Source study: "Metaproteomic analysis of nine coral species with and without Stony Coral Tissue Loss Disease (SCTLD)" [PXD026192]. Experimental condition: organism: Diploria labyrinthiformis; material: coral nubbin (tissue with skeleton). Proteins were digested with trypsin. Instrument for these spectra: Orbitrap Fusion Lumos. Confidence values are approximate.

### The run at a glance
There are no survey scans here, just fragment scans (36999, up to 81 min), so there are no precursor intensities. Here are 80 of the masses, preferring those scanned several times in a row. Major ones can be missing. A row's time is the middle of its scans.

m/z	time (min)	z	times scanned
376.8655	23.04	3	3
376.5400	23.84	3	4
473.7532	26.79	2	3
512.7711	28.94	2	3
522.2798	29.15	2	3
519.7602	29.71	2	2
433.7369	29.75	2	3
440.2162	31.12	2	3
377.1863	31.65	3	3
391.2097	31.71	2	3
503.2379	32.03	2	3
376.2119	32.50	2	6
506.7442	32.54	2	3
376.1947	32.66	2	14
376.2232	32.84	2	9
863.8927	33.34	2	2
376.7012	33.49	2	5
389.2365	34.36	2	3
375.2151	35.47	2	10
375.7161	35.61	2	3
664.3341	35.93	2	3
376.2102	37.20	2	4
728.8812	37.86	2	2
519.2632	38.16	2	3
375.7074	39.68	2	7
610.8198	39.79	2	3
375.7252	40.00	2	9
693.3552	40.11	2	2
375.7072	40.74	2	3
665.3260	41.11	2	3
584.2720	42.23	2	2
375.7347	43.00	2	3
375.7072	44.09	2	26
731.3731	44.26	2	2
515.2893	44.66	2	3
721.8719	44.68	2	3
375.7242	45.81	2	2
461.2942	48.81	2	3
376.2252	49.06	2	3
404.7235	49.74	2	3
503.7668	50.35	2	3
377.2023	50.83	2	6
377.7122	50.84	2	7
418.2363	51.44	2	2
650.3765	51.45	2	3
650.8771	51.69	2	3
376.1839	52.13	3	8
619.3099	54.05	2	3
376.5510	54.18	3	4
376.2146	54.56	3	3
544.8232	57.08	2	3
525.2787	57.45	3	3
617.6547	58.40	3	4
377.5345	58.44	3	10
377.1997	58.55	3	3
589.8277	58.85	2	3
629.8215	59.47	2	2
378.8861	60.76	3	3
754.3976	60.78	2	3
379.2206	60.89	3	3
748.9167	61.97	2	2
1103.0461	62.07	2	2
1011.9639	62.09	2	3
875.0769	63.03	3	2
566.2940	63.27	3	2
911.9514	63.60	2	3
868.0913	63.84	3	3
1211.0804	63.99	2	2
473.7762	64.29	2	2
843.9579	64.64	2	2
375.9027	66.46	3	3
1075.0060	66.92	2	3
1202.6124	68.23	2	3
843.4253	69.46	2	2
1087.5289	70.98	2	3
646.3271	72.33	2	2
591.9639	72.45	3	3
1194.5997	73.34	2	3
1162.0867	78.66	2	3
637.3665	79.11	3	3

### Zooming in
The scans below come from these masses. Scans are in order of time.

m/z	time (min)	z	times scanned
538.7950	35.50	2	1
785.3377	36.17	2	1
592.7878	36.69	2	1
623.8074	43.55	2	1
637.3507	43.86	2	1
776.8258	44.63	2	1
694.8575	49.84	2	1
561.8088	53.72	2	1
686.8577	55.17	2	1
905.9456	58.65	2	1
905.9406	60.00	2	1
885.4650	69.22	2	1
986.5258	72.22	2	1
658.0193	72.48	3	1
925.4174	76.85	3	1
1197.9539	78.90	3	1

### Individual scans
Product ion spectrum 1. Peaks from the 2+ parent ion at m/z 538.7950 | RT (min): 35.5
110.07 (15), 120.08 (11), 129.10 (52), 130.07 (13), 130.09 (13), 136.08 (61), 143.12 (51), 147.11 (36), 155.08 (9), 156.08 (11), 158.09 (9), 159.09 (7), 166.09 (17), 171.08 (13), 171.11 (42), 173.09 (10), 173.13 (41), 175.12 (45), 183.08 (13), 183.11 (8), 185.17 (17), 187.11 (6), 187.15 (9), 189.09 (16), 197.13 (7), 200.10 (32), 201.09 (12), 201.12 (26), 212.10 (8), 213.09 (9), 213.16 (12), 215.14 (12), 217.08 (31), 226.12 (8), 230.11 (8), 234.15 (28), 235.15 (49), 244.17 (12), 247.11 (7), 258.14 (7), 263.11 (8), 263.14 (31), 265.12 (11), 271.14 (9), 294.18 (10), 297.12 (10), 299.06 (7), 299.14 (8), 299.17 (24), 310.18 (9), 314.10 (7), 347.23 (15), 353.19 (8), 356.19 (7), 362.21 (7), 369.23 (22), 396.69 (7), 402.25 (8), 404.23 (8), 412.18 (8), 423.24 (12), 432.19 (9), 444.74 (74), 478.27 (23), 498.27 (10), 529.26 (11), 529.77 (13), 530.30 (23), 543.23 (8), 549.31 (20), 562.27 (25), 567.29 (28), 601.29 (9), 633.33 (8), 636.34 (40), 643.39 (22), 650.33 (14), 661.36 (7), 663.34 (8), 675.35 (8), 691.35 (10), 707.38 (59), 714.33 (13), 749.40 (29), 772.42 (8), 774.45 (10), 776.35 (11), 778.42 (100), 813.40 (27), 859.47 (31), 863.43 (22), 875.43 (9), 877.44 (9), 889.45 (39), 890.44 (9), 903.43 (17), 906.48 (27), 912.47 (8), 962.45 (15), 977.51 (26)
Candidates:
1. VAQAASAMLSK | 99%
Explained peaks:
| m/z | ion |
|---|---|
| 129.10 | y1-H2O |
| 130.09 | y1-NH3 |
| 143.12 | a2 |
| 147.11 | y1 |
| 171.11 | b2 |
| 212.10 | int. AAS-H2O |
| 230.11 | int. AAS |
| 234.15 | y2 |
| 271.14 | int. AQA |
| 299.17 | b3 |
| 347.23 | y3 |
| 353.19 | b4-NH3 |
| 423.24 | b5-H2O |
| 444.74 | y9-H2O 2+ |
| 478.27 | y4 |
| 549.31 | y5 |
| 636.34 | y6 |
| 707.38 | y7 |
| 778.42 | y8 |
| 889.45 | y9-NH3 |
| 906.48 | y9 |
| 912.47 | b10-H2O |
| 977.51 | y10 |

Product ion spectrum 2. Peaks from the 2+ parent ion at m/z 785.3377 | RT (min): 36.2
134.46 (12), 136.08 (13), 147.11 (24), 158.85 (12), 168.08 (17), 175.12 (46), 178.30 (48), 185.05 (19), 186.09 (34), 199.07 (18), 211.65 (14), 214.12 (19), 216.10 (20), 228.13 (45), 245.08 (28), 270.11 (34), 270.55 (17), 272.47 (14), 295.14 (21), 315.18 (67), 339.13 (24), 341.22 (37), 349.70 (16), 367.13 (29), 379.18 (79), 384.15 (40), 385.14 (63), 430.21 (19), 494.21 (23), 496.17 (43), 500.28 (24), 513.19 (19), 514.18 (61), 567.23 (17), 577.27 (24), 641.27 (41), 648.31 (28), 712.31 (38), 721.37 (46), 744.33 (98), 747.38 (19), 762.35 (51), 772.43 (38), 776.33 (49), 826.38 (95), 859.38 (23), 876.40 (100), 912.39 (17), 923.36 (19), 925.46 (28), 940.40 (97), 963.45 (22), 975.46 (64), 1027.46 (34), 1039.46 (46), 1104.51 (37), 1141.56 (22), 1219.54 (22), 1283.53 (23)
Candidates:
1. QATDDVNNAFDGM(ox)R | 99%
Explained peaks:
| m/z | ion |
|---|---|
| 175.12 | y1 |
| 315.18 | y3-CH4SO |
| 379.18 | y3 |
| 430.21 | y4-CH4SO |
| 494.21 | y4 |
| 513.19 | b5-H2O |
| 514.18 | b5-NH3 |
| 577.27 | y5-CH4SO |
| 641.27 | y5 |
| 648.31 | y6-CH4SO |
| 712.31 | y6 |
| 762.35 | y7-CH4SO |
| 776.33 | precursor-H2O 2+ |
| 876.40 | y8-CH4SO |
| 912.39 | b9-NH3 |
| 923.36 | y8-NH3 |
| 940.40 | y8 |
| 975.46 | y9-CH4SO |
| 1039.46 | y9 |

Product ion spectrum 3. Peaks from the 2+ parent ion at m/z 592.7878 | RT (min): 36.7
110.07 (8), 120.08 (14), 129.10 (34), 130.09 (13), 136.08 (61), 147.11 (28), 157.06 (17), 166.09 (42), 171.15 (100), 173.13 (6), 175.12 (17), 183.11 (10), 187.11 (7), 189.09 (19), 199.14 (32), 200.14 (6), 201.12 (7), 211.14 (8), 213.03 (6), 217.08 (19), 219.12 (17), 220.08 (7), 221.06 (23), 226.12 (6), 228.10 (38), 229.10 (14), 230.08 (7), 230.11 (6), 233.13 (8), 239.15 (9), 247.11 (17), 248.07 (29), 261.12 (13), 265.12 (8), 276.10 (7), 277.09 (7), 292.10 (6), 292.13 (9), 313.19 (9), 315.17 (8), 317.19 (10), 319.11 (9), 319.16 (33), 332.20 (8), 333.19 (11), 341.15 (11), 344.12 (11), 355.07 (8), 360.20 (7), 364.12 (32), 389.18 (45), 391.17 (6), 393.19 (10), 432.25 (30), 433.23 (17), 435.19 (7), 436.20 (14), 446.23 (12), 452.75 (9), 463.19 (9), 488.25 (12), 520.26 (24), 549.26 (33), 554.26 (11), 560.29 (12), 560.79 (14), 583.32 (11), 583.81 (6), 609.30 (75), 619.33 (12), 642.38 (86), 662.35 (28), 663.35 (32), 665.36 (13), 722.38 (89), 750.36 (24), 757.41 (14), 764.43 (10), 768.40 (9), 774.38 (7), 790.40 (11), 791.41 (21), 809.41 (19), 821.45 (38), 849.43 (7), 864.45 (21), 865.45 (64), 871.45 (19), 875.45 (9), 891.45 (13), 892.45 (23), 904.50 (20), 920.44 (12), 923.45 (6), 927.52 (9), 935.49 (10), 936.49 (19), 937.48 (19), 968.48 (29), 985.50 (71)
Candidates:
1. SEM(ox)VIYEAAR | 99%
Explained peaks:
| m/z | ion |
|---|---|
| 136.08 | immonium Y |
| 175.12 | y1 |
| 189.09 | a2 |
| 217.08 | b2 |
| 317.19 | y3 |
| 364.12 | b3 |
| 435.19 | a4 |
| 446.23 | y4 |
| 463.19 | b4 |
| 609.30 | y5 |
| 722.38 | y6 |
| 821.45 | y7 |
| 904.50 | y8-CH4SO |

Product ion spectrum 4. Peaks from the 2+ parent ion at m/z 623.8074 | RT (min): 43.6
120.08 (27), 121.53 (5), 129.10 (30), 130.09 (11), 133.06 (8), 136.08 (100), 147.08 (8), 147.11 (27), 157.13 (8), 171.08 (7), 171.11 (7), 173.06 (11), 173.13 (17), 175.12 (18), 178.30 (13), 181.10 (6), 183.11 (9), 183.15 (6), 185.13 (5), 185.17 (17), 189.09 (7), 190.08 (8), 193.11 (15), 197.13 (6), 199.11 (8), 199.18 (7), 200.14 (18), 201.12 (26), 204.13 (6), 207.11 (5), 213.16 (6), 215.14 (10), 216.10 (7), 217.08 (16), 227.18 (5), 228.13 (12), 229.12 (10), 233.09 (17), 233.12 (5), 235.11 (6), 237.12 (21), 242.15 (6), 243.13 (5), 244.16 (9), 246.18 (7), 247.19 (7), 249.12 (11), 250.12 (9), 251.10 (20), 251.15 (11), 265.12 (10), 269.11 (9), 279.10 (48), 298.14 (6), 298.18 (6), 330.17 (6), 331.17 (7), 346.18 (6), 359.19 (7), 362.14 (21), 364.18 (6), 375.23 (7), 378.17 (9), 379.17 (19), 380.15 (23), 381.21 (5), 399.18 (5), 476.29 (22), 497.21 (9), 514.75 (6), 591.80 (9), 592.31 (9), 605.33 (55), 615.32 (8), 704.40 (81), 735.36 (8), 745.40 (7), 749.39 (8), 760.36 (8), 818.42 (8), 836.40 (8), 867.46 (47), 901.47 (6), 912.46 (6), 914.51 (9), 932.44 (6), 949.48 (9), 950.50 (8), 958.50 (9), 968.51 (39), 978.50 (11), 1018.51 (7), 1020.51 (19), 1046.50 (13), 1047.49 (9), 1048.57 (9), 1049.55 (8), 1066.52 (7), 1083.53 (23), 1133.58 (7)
Candidates:
1. YDTYVETSLR | 99%
Explained peaks:
| m/z | ion |
|---|---|
| 136.08 | immonium Y |
| 175.12 | y1 |
| 251.10 | a2 |
| 279.10 | b2 |
| 330.17 | int. VET |
| 362.14 | b3-H2O |
| 375.23 | y3 |
| 380.15 | b3 |
| 476.29 | y4 |
| 605.33 | y5 |
| 704.40 | y6 |
| 867.46 | y7 |
| 950.50 | y8-H2O |
| 968.51 | y8 |
| 1066.52 | y9-NH3 |
| 1083.53 | y9 |

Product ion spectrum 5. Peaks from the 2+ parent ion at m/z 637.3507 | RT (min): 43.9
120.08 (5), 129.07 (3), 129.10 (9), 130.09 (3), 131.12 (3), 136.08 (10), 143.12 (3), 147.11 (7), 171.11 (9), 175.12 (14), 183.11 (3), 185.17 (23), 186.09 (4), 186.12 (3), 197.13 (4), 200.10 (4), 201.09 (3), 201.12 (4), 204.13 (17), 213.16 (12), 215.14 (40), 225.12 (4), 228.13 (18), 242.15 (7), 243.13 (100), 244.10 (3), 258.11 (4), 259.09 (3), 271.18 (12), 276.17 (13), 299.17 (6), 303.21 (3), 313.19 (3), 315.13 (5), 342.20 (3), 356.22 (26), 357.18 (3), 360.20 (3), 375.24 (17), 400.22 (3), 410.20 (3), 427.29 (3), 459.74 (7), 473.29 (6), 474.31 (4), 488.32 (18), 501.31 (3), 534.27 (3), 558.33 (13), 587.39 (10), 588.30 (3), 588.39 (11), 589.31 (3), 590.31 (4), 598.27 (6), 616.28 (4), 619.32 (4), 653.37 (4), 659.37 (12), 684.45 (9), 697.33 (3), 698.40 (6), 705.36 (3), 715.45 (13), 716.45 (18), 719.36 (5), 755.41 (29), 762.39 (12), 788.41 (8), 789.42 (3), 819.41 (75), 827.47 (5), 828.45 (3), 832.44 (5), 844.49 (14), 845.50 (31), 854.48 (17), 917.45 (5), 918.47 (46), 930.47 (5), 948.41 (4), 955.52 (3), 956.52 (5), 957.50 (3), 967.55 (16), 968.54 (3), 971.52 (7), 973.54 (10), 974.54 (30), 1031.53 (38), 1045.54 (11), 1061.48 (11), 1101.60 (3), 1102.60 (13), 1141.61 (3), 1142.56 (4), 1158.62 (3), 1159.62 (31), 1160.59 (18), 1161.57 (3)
Candidates:
1. LEIVGGM(ox)GPTVGK | 99%
Explained peaks:
| m/z | ion |
|---|---|
| 129.10 | y1-H2O |
| 130.09 | y1-NH3 |
| 147.11 | y1 |
| 186.12 | y2-H2O |
| 204.13 | y2 |
| 215.14 | a2 |
| 225.12 | b2-H2O |
| 243.13 | b2 |
| 303.21 | y3 |
| 342.20 | int. EIV |
| 356.22 | b3 |
| 410.20 | y9 2+ |
| 459.74 | y10 2+ |
| 501.31 | y5 |
| 558.33 | y6 |
| 705.36 | y7 |
| 755.41 | y9-CH4SO |
| 762.39 | y8 |
| 819.41 | y9 |
| 854.48 | y10-CH4SO |
| 918.47 | y10 |

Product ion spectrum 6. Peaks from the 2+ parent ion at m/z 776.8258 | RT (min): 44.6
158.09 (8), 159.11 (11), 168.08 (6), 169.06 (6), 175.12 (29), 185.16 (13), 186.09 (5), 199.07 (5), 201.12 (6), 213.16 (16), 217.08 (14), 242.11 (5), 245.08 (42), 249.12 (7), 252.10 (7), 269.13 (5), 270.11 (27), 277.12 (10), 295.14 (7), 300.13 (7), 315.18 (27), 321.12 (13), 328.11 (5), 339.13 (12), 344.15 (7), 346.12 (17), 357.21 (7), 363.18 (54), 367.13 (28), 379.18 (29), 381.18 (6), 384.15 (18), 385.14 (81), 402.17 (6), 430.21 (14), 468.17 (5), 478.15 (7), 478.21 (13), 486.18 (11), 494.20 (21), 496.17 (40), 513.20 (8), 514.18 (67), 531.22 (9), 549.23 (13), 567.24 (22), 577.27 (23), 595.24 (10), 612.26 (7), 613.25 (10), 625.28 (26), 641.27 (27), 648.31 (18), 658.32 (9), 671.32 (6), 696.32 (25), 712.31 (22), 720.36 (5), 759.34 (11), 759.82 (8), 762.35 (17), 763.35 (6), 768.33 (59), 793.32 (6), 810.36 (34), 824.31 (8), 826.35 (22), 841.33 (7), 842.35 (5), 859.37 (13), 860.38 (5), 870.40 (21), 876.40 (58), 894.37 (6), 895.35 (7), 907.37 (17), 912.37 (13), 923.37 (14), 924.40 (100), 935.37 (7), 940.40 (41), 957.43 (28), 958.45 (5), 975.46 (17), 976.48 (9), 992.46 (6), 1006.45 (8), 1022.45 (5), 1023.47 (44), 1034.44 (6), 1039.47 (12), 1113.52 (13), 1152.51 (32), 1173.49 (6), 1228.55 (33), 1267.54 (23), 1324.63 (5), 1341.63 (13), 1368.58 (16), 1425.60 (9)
Against scan 2, this peptide measures about 17.02 Da lighter. Recurring here: scan 2's y1, y3, y4, y5, y6, y8 and y9.
Candidates:
1. (pyro)-QATDDVNNAFDGM(ox)R | 99%
Explained peaks:
| m/z | ion |
|---|---|
| 158.09 | y1-NH3 |
| 175.12 | y1 |
| 315.18 | y3-CH4SO |
| 379.18 | y3 |
| 430.21 | y4-CH4SO |
| 486.18 | a5 |
| 494.20 | y4 |
| 496.17 | b5-H2O |
| 514.18 | b5 |
| 577.27 | y5-CH4SO |
| 595.24 | b6-H2O |
| 613.25 | b6 |
| 641.27 | y5 |
| 648.31 | y6-CH4SO |
| 712.31 | y6 |
| 762.35 | y7-CH4SO |
| 824.31 | b8-NH3 |
| 826.35 | y7 |
| 841.33 | b8 |
| 876.40 | y8-CH4SO |
| 894.37 | b9-H2O |
| 895.35 | b9-NH3 |
| 912.37 | b9 |
| 923.37 | y8-NH3 |
| 940.40 | y8 |
| 975.46 | y9-CH4SO |
| 1039.47 | y9 |

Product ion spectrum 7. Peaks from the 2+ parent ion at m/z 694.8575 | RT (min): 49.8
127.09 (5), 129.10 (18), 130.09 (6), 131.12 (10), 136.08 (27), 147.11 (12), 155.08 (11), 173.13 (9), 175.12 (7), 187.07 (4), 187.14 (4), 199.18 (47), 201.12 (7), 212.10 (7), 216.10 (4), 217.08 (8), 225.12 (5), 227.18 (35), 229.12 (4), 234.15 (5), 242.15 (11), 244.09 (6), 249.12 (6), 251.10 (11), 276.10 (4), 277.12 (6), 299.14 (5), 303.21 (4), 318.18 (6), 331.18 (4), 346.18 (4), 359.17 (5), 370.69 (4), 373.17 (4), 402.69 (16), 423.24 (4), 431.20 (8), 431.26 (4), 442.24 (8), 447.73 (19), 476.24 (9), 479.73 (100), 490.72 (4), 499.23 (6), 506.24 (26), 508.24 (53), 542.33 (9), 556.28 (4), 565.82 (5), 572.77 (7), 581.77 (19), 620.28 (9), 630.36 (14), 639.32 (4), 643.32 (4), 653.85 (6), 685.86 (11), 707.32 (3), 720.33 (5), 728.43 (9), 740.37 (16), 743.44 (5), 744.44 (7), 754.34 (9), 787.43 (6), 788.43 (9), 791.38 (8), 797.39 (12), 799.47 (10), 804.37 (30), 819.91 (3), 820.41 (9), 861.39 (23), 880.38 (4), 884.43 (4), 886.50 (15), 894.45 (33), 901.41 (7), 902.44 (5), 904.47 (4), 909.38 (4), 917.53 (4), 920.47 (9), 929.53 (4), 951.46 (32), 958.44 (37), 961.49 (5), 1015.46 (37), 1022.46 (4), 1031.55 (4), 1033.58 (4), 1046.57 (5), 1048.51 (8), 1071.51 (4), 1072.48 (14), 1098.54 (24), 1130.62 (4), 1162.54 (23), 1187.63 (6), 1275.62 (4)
Candidates:
1. LLFGPGPSNPSM(ox)R | 99%
Explained peaks:
| m/z | ion |
|---|---|
| 127.09 | int. GP-CO |
| 155.08 | int. GP |
| 175.12 | y1 |
| 199.18 | a2 |
| 212.10 | int. NP |
| 227.18 | b2 |
| 318.18 | int. LFG |
| 359.17 | int. FGPG |
| 370.69 | y7-CH4SO 2+ |
| 402.69 | y7 2+ |
| 431.20 | y8 2+ |
| 431.26 | b4 |
| 442.24 | y4-CH4SO |
| 447.73 | y9-CH4SO 2+ |
| 476.24 | y10-CH4SO 2+ |
| 479.73 | y9 2+ |
| 499.23 | y10-H2O 2+ |
| 506.24 | y4 |
| 508.24 | y10 2+ |
| 556.28 | y5-CH4SO |
| 572.77 | y11-H2O 2+ |
| 581.77 | y11 2+ |
| 620.28 | y5 |
| 643.32 | y6-CH4SO |
| 685.86 | precursor-H2O 2+ |
| 707.32 | y6 |
| 740.37 | y7-CH4SO |
| 797.39 | y8-CH4SO |
| 804.37 | y7 |
| 861.39 | y8 |
| 894.45 | y9-CH4SO |
| 951.46 | y10-CH4SO |
| 958.44 | y9 |
| 1015.46 | y10 |
| 1098.54 | y11-CH4SO |
| 1162.54 | y11 |
| 1275.62 | y12 |

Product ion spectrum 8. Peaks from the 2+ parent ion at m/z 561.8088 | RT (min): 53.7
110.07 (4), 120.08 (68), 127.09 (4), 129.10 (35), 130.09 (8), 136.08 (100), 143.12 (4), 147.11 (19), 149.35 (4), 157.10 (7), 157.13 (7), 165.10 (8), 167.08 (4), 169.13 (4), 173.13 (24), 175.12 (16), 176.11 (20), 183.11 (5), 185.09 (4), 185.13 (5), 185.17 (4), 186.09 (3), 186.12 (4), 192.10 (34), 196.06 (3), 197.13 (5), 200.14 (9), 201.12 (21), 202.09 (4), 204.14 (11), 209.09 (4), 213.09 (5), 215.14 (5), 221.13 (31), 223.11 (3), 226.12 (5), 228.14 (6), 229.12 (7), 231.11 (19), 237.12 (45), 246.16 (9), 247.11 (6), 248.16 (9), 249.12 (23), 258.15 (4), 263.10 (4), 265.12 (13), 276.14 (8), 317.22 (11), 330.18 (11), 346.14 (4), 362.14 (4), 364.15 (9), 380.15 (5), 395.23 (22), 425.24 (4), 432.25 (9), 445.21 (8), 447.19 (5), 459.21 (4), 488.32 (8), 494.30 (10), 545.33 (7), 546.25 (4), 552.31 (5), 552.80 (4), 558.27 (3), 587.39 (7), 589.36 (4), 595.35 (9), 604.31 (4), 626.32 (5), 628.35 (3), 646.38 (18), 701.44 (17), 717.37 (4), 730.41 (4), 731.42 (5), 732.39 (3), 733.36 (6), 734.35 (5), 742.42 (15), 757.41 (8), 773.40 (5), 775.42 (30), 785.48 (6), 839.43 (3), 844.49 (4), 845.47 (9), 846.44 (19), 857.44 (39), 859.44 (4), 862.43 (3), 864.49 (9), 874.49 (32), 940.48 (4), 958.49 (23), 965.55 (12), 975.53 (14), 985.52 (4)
Candidates:
1. FTVETIDIGK | 99%
Explained peaks:
| m/z | ion |
|---|---|
| 120.08 | immonium F |
| 129.10 | y1-H2O |
| 130.09 | y1-NH3 |
| 147.11 | y1 |
| 186.12 | y2-H2O |
| 204.14 | y2 |
| 221.13 | a2 |
| 231.11 | b2-H2O |
| 249.12 | b2 |
| 317.22 | y3 |
| 330.18 | b3-H2O |
| 432.25 | y4 |
| 545.33 | y5 |
| 552.80 | precursor-H2O 2+ |
| 646.38 | y6 |
| 757.41 | y7-H2O |
| 775.42 | y7 |
| 874.49 | y8 |
| 958.49 | b9-H2O |
| 975.53 | y9 |

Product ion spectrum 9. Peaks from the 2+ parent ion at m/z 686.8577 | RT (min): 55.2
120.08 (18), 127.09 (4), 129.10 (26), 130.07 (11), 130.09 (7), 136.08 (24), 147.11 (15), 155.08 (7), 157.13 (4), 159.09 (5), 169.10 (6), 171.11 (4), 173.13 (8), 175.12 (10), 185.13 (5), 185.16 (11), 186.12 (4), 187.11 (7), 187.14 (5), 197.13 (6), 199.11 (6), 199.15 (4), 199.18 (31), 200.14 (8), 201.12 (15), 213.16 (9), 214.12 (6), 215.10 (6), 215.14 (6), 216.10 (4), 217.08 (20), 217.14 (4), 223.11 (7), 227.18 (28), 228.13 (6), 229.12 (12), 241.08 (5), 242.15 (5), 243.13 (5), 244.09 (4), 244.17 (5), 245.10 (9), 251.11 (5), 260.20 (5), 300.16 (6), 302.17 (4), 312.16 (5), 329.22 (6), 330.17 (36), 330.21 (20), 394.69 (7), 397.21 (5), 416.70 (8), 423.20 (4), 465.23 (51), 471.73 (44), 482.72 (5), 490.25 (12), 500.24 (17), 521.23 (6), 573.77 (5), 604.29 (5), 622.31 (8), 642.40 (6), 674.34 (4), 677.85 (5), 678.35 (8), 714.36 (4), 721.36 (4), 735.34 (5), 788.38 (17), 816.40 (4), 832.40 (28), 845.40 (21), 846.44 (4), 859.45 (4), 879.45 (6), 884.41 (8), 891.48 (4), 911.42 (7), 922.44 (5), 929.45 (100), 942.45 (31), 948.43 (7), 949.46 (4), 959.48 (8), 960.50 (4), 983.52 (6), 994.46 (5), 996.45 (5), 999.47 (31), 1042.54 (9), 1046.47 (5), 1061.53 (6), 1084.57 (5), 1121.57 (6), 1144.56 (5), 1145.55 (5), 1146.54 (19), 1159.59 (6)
Compared with scan 7, this peptide measures about 16.00 Da lighter. Recurring here: scan 7's b2 and y1. Shifted by that mass, divided by the ion's charge: that scan's y4 to 490.25, y5 to 604.29, y7 to 788.38, y7 2+ to 394.69, y8 to 845.40.
Candidates:
1. LLFGPGPSNPSMR | 99%
Explained peaks:
| m/z | ion |
|---|---|
| 120.08 | immonium F |
| 175.12 | y1 |
| 199.18 | a2 |
| 227.18 | b2 |
| 394.69 | y7 2+ |
| 423.20 | y8 2+ |
| 471.73 | y9 2+ |
| 490.25 | y4 |
| 500.24 | y10 2+ |
| 573.77 | y11 2+ |
| 604.29 | y5 |
| 677.85 | precursor-H2O 2+ |
| 678.35 | precursor-NH3 2+ |
| 788.38 | y7 |
| 845.40 | y8 |
| 942.45 | y9 |
| 999.47 | y10 |
| 1146.54 | y11 |

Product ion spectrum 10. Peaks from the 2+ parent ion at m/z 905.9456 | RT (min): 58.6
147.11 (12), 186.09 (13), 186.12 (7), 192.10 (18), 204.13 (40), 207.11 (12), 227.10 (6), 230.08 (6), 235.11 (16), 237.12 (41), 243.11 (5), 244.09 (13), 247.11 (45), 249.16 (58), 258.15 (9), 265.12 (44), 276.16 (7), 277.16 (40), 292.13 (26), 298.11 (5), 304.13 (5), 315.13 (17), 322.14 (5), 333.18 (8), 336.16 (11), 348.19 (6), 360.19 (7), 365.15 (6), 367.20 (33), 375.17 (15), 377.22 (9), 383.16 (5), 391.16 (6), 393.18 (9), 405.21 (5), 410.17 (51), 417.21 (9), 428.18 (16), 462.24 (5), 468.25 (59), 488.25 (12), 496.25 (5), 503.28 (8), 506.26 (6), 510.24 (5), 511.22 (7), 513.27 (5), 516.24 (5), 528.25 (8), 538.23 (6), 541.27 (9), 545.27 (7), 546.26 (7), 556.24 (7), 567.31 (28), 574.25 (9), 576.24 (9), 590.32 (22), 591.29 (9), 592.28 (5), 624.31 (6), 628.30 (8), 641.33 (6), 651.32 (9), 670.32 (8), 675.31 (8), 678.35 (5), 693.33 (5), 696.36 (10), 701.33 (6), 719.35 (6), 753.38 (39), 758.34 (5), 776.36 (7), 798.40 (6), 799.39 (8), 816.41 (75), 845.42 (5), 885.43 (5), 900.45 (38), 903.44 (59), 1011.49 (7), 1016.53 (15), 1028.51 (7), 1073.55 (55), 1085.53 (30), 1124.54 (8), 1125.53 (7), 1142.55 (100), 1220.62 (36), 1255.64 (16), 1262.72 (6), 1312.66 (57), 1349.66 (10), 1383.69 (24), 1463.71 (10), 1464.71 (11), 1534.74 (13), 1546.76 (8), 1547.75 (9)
Candidates:
1. YTYAGLGGQFGEVTYGK | 90%
Explained peaks:
| m/z | ion |
|---|---|
| 147.11 | y1 |
| 186.09 | int. GQ |
| 186.12 | y2-H2O |
| 204.13 | y2 |
| 207.11 | int. YA-CO |
| 235.11 | int. YA |
| 237.12 | a2 |
| 243.11 | int. GGQ |
| 247.11 | b2-H2O |
| 265.12 | b2 |
| 292.13 | int. YAG |
| 304.13 | int. TYG-H2O |
| 322.14 | int. TYG |
| 336.16 | int. TYA |
| 367.20 | y3 |
| 393.18 | int. TYAG |
| 405.21 | int. YAGL |
| 410.17 | b3-H2O |
| 428.18 | b3 |
| 468.25 | y4 |
| 528.25 | a5 |
| 538.23 | b5-H2O |
| 556.24 | b5 |
| 567.31 | y5 |
| 651.32 | b6-H2O |
| 678.35 | y6-H2O |
| 696.36 | y6 |
| 753.38 | y7 |
| 900.45 | y8 |
| 1011.49 | y9-NH3 |
| 1028.51 | y9 |
| 1085.53 | y10 |
| 1124.54 | y11-H2O |
| 1125.53 | y11-NH3 |
| 1142.55 | y11 |
| 1255.64 | y12 |
| 1312.66 | y13 |
| 1383.69 | y14 |
| 1546.76 | y15 |
| 1547.75 | y15 13C |

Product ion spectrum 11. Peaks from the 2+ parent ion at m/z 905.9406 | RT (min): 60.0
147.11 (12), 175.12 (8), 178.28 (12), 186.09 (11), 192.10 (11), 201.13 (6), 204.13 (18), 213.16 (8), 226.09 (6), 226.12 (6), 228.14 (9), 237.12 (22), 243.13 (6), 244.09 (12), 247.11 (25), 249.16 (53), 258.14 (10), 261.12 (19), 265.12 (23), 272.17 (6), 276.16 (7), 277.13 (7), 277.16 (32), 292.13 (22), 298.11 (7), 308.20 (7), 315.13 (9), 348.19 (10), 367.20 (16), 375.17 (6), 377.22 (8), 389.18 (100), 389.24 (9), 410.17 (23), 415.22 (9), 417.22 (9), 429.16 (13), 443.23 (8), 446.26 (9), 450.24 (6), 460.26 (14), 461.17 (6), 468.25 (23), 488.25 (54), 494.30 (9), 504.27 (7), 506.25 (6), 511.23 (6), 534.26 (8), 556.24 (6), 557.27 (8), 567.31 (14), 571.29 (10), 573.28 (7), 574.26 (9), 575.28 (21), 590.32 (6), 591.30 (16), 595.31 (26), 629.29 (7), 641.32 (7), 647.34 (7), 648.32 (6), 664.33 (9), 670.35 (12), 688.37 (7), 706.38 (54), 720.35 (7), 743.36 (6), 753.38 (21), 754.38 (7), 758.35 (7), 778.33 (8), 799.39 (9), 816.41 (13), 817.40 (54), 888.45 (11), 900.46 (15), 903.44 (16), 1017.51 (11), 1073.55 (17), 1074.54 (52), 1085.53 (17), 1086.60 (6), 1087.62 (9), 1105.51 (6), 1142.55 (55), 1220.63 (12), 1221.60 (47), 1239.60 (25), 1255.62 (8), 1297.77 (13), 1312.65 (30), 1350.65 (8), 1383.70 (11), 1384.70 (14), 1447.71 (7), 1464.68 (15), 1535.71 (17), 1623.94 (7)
Same precursor as scan 10. The peaks in common include scan 10's y5, y7, y8, y10, y11, y12, y13 and y14.
Candidates:
1. YTYAGLGGQFGEVTYGK | 99%
Explained peaks:
| m/z | ion |
|---|---|
| 147.11 | y1 |
| 204.13 | y2 |
| 228.14 | int. GLG |
| 237.12 | a2 |
| 247.11 | b2-H2O |
| 265.12 | b2 |
| 292.13 | int. YAG |
| 367.20 | y3 |
| 410.17 | b3-H2O |
| 450.24 | y4-H2O |
| 468.25 | y4 |
| 506.25 | y9-NH3 2+ |
| 534.26 | y10-H2O 2+ |
| 556.24 | b5 |
| 567.31 | y5 |
| 648.32 | y13-NH3 2+ |
| 753.38 | y7 |
| 900.46 | y8 |
| 1085.53 | y10 |
| 1142.55 | y11 |
| 1255.62 | y12 |
| 1312.65 | y13 |
| 1383.70 | y14 |
| 1384.70 | y14 13C |

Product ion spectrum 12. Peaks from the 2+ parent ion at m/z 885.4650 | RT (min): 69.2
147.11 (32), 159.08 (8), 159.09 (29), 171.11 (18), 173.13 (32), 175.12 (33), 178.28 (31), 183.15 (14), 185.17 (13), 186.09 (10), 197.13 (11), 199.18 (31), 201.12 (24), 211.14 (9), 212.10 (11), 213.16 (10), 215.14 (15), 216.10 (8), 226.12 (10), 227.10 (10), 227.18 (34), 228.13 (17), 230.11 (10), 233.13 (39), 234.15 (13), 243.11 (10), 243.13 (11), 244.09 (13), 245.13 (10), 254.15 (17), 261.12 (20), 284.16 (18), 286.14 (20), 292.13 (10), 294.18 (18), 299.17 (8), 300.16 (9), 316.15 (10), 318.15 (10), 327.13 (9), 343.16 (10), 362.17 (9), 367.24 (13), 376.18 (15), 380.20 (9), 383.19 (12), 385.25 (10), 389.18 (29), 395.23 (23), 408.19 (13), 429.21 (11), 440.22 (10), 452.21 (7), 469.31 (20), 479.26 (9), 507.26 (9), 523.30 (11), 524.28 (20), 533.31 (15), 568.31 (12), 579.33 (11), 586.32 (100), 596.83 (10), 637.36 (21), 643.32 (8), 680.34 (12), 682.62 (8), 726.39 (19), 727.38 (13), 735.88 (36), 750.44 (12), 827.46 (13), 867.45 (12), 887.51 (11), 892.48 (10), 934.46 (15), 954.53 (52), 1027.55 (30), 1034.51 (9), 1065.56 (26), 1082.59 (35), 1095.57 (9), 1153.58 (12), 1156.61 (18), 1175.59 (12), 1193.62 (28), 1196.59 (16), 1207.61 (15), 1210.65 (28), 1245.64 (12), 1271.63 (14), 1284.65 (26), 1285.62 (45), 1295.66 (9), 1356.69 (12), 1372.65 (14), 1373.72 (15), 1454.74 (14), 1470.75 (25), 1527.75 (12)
Candidates:
1. LGEPYQQGFILETFK | 99%
Explained peaks:
| m/z | ion |
|---|---|
| 147.11 | y1 |
| 171.11 | b2 |
| 294.18 | y2 |
| 300.16 | b3 |
| 389.18 | int. PYQ |
| 395.23 | y3 |
| 524.28 | y4 |
| 596.83 | y10-H2O 2+ |
| 637.36 | y5 |
| 727.38 | y12-NH3 2+ |
| 735.88 | y12 2+ |
| 750.44 | y6 |
| 954.53 | y8 |
| 1065.56 | y9-NH3 |
| 1082.59 | y9 |
| 1193.62 | y10-NH3 |
| 1210.65 | y10 |
| 1356.69 | y11-NH3 |
| 1373.72 | y11 |
| 1470.75 | y12 |

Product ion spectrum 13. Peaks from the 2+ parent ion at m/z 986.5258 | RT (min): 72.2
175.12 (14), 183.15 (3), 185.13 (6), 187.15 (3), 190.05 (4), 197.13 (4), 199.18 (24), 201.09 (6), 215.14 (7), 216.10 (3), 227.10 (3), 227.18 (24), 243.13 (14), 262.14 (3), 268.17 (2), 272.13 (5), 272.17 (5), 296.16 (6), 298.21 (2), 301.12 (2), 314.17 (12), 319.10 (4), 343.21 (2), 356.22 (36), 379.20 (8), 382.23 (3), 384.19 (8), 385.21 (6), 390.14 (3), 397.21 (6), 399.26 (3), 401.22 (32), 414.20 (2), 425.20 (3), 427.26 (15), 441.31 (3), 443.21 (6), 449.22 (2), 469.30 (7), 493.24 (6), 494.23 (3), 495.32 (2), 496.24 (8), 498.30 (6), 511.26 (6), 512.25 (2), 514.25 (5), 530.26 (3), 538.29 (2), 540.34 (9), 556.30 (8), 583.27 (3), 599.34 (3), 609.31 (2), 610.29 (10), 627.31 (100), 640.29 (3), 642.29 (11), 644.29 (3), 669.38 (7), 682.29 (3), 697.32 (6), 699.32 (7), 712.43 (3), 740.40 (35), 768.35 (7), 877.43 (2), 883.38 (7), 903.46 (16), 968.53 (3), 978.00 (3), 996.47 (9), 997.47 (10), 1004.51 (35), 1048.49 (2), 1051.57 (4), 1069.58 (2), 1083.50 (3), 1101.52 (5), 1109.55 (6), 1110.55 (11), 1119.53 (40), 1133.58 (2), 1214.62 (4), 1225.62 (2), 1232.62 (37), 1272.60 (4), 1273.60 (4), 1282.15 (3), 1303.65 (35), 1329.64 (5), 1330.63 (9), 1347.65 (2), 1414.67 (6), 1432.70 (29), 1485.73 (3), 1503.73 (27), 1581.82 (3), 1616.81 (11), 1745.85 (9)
Candidates:
1. IIELAEALDTYIPEPER | 99%
Explained peaks:
| m/z | ion |
|---|---|
| 175.12 | y1 |
| 185.13 | int. LA |
| 199.18 | a2 |
| 201.09 | int. AE |
| 215.14 | int. IE-CO |
| 227.10 | int. PE |
| 227.18 | b2 |
| 243.13 | int. IE |
| 272.13 | int. AEA |
| 296.16 | int. ELA-H2O |
| 314.17 | int. ELA |
| 356.22 | b3 |
| 384.19 | y3-NH3 |
| 385.21 | int. LAEA |
| 401.22 | y3 |
| 427.26 | int. IELA |
| 441.31 | a4 |
| 443.21 | int. ELAE |
| 469.30 | b4 |
| 512.25 | y4-H2O |
| 530.26 | y4 |
| 540.34 | b5 |
| 610.29 | y5-NH3 |
| 627.31 | y5 |
| 669.38 | b6 |
| 903.46 | y7 |
| 968.53 | b9 |
| 978.00 | precursor-NH3 2+ |
| 1004.51 | y8 |
| 1051.57 | b10-H2O |
| 1069.58 | b10 |
| 1101.52 | y9-H2O |
| 1119.53 | y9 |
| 1232.62 | y10 |
| 1303.65 | y11 |
| 1414.67 | y12-H2O |
| 1432.70 | y12 |
| 1485.73 | y13-H2O |
| 1503.73 | y13 |
| 1616.81 | y14 |
| 1745.85 | y15 |

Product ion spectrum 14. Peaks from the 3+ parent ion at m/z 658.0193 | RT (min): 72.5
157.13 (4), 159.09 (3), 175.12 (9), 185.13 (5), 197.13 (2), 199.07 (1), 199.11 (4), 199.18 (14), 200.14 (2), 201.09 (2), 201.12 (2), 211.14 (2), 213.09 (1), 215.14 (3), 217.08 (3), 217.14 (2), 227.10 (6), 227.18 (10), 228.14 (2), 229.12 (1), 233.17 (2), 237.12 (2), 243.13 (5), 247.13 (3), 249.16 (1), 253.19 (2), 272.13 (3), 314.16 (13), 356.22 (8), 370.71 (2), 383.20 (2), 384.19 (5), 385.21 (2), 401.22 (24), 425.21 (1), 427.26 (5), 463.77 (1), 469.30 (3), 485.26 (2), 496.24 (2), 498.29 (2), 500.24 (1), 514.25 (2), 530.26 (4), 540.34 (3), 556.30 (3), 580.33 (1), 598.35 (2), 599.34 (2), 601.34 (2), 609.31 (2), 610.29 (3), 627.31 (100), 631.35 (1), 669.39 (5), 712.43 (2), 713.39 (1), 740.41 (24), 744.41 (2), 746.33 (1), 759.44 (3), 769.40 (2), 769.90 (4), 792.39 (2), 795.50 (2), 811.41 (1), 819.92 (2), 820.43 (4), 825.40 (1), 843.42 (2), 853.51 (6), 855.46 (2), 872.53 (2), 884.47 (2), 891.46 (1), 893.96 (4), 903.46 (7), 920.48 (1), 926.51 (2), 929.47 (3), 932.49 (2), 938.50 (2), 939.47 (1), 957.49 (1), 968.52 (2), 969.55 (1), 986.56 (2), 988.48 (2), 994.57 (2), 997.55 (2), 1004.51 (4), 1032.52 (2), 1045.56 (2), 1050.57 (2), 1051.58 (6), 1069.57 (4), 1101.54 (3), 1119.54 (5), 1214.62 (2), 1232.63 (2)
The same neutral mass as scan 13, at another charge and at about the same time. The peaks in common include that scan's b10, y1, y3, y4, y5, y7, y8 and y9.
Candidates:
1. IIELAEALDTYIPEPER | 99%
Explained peaks:
| m/z | ion |
|---|---|
| 157.13 | int. LA-CO |
| 175.12 | y1 |
| 185.13 | int. LA |
| 199.07 | int. DT-H2O |
| 199.11 | int. PE-CO |
| 199.18 | a2 |
| 201.09 | int. AE |
| 201.12 | int. LD-CO |
| 211.14 | int. IP |
| 215.14 | int. IE-CO |
| 217.08 | int. DT |
| 227.10 | int. PE |
| 227.18 | b2 |
| 229.12 | int. LD |
| 243.13 | int. IE |
| 272.13 | int. AEA |
| 314.16 | y5 2+ |
| 356.22 | b3 |
| 370.71 | y6 2+ |
| 383.20 | y3-H2O |
| 384.19 | y3-NH3 |
| 385.21 | int. LAEA |
| 401.22 | y3 |
| 427.26 | int. IELA |
| 469.30 | b4 |
| 530.26 | y4 |
| 540.34 | b5 |
| 610.29 | y5-NH3 |
| 627.31 | y5 |
| 669.39 | b6 |
| 853.51 | b8 |
| 903.46 | y7 |
| 968.52 | b9 |
| 1004.51 | y8 |
| 1051.58 | b10-H2O |
| 1069.57 | b10 |
| 1101.54 | y9-H2O |
| 1119.54 | y9 |
| 1214.62 | b11-H2O |

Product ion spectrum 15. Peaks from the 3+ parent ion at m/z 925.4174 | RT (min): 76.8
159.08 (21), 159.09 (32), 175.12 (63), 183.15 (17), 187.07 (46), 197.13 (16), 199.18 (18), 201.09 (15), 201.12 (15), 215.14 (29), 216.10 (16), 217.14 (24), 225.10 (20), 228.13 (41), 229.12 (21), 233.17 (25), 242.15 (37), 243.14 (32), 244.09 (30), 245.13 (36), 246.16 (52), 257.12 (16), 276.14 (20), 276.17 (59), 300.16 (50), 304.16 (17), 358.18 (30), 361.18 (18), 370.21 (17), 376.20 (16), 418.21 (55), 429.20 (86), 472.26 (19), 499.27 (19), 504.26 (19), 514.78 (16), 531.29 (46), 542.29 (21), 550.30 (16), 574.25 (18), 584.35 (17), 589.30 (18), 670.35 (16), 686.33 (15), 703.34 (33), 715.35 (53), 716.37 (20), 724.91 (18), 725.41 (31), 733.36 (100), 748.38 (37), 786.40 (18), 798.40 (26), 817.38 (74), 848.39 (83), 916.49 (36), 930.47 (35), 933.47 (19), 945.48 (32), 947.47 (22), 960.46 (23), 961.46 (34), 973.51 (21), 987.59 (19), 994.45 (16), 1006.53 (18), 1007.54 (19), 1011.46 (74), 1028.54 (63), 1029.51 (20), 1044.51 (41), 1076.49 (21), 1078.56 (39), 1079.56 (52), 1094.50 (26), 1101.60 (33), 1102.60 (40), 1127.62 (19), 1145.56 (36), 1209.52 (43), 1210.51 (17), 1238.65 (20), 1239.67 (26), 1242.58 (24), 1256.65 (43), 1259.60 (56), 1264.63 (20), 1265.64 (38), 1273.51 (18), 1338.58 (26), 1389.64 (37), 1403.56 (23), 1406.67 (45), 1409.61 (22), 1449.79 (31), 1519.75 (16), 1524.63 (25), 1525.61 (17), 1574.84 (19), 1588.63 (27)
Candidates:
1. DALELQQFIQDSEDMYDW(ox)LNER | 99%
Explained peaks:
| m/z | ion |
|---|---|
| 159.08 | a2 |
| 159.09 | immonium W |
| 175.12 | y1 |
| 187.07 | b2 |
| 300.16 | b3 |
| 304.16 | y2 |
| 358.18 | y5-H2O 2+ |
| 370.21 | int. LQQ |
| 418.21 | y3 |
| 429.20 | b4 |
| 531.29 | y4 |
| 542.29 | b5 |
| 670.35 | b6 |
| 715.35 | y5-H2O |
| 733.36 | y5 |
| 798.40 | b7 |
| 848.39 | y6 |
| 945.48 | b8 |
| 994.45 | y7-NH3 |
| 1011.46 | y7 |
| 1588.63 | y12 |

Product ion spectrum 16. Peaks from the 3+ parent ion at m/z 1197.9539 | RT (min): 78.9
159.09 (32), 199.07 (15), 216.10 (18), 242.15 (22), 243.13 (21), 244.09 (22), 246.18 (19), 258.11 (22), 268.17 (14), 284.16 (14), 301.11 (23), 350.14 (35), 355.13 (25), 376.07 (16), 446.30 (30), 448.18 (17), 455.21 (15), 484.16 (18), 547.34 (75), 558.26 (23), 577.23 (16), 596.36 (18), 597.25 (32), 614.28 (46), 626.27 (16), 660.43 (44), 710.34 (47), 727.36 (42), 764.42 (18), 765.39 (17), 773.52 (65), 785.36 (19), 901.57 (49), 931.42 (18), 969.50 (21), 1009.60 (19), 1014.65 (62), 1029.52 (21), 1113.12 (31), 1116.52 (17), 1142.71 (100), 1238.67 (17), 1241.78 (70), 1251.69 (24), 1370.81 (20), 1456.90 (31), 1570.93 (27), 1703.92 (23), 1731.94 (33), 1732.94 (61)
Candidates:
1. IDNAAELLESFLEGFQDENSQVQLQLLTSIVK | 90%
Explained peaks:
| m/z | ion |
|---|---|
| 216.10 | int. SQ |
| 242.15 | int. QL |
| 243.13 | int. EL |
| 244.09 | int. QD |
| 246.18 | y2 |
| 301.11 | int. DNA |
| 446.30 | y4 |
| 547.34 | y5 |
| 597.25 | b6-NH3 |
| 614.28 | b6 |
| 660.43 | y6 |
| 710.34 | b7-NH3 |
| 727.36 | b7 |
| 773.52 | y7 |
| 901.57 | y8 |
| 969.50 | b9 |
| 1014.65 | y9 |
| 1142.71 | y10 |
| 1241.78 | y11 |
| 1456.90 | y13 |
| 1570.93 | y14 |

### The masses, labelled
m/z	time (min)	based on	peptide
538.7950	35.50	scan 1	VAQAASAMLSK
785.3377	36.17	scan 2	QATDDVNNAFDGM(ox)R
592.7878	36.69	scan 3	SEM(ox)VIYEAAR
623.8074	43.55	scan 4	YDTYVETSLR
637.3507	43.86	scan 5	LEIVGGM(ox)GPTVGK
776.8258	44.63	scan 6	(pyro)-QATDDVNNAFDGM(ox)R
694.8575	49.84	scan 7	LLFGPGPSNPSM(ox)R
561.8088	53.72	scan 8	FTVETIDIGK
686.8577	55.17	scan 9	LLFGPGPSNPSMR
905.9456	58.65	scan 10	YTYAGLGGQFGEVTYGK
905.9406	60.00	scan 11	YTYAGLGGQFGEVTYGK
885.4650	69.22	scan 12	LGEPYQQGFILETFK
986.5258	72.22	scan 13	IIELAEALDTYIPEPER
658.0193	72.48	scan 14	IIELAEALDTYIPEPER
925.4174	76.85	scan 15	DALELQQFIQDSEDMYDW(ox)LNER
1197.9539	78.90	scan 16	IDNAAELLESFLEGFQDENSQVQLQLLTSIVK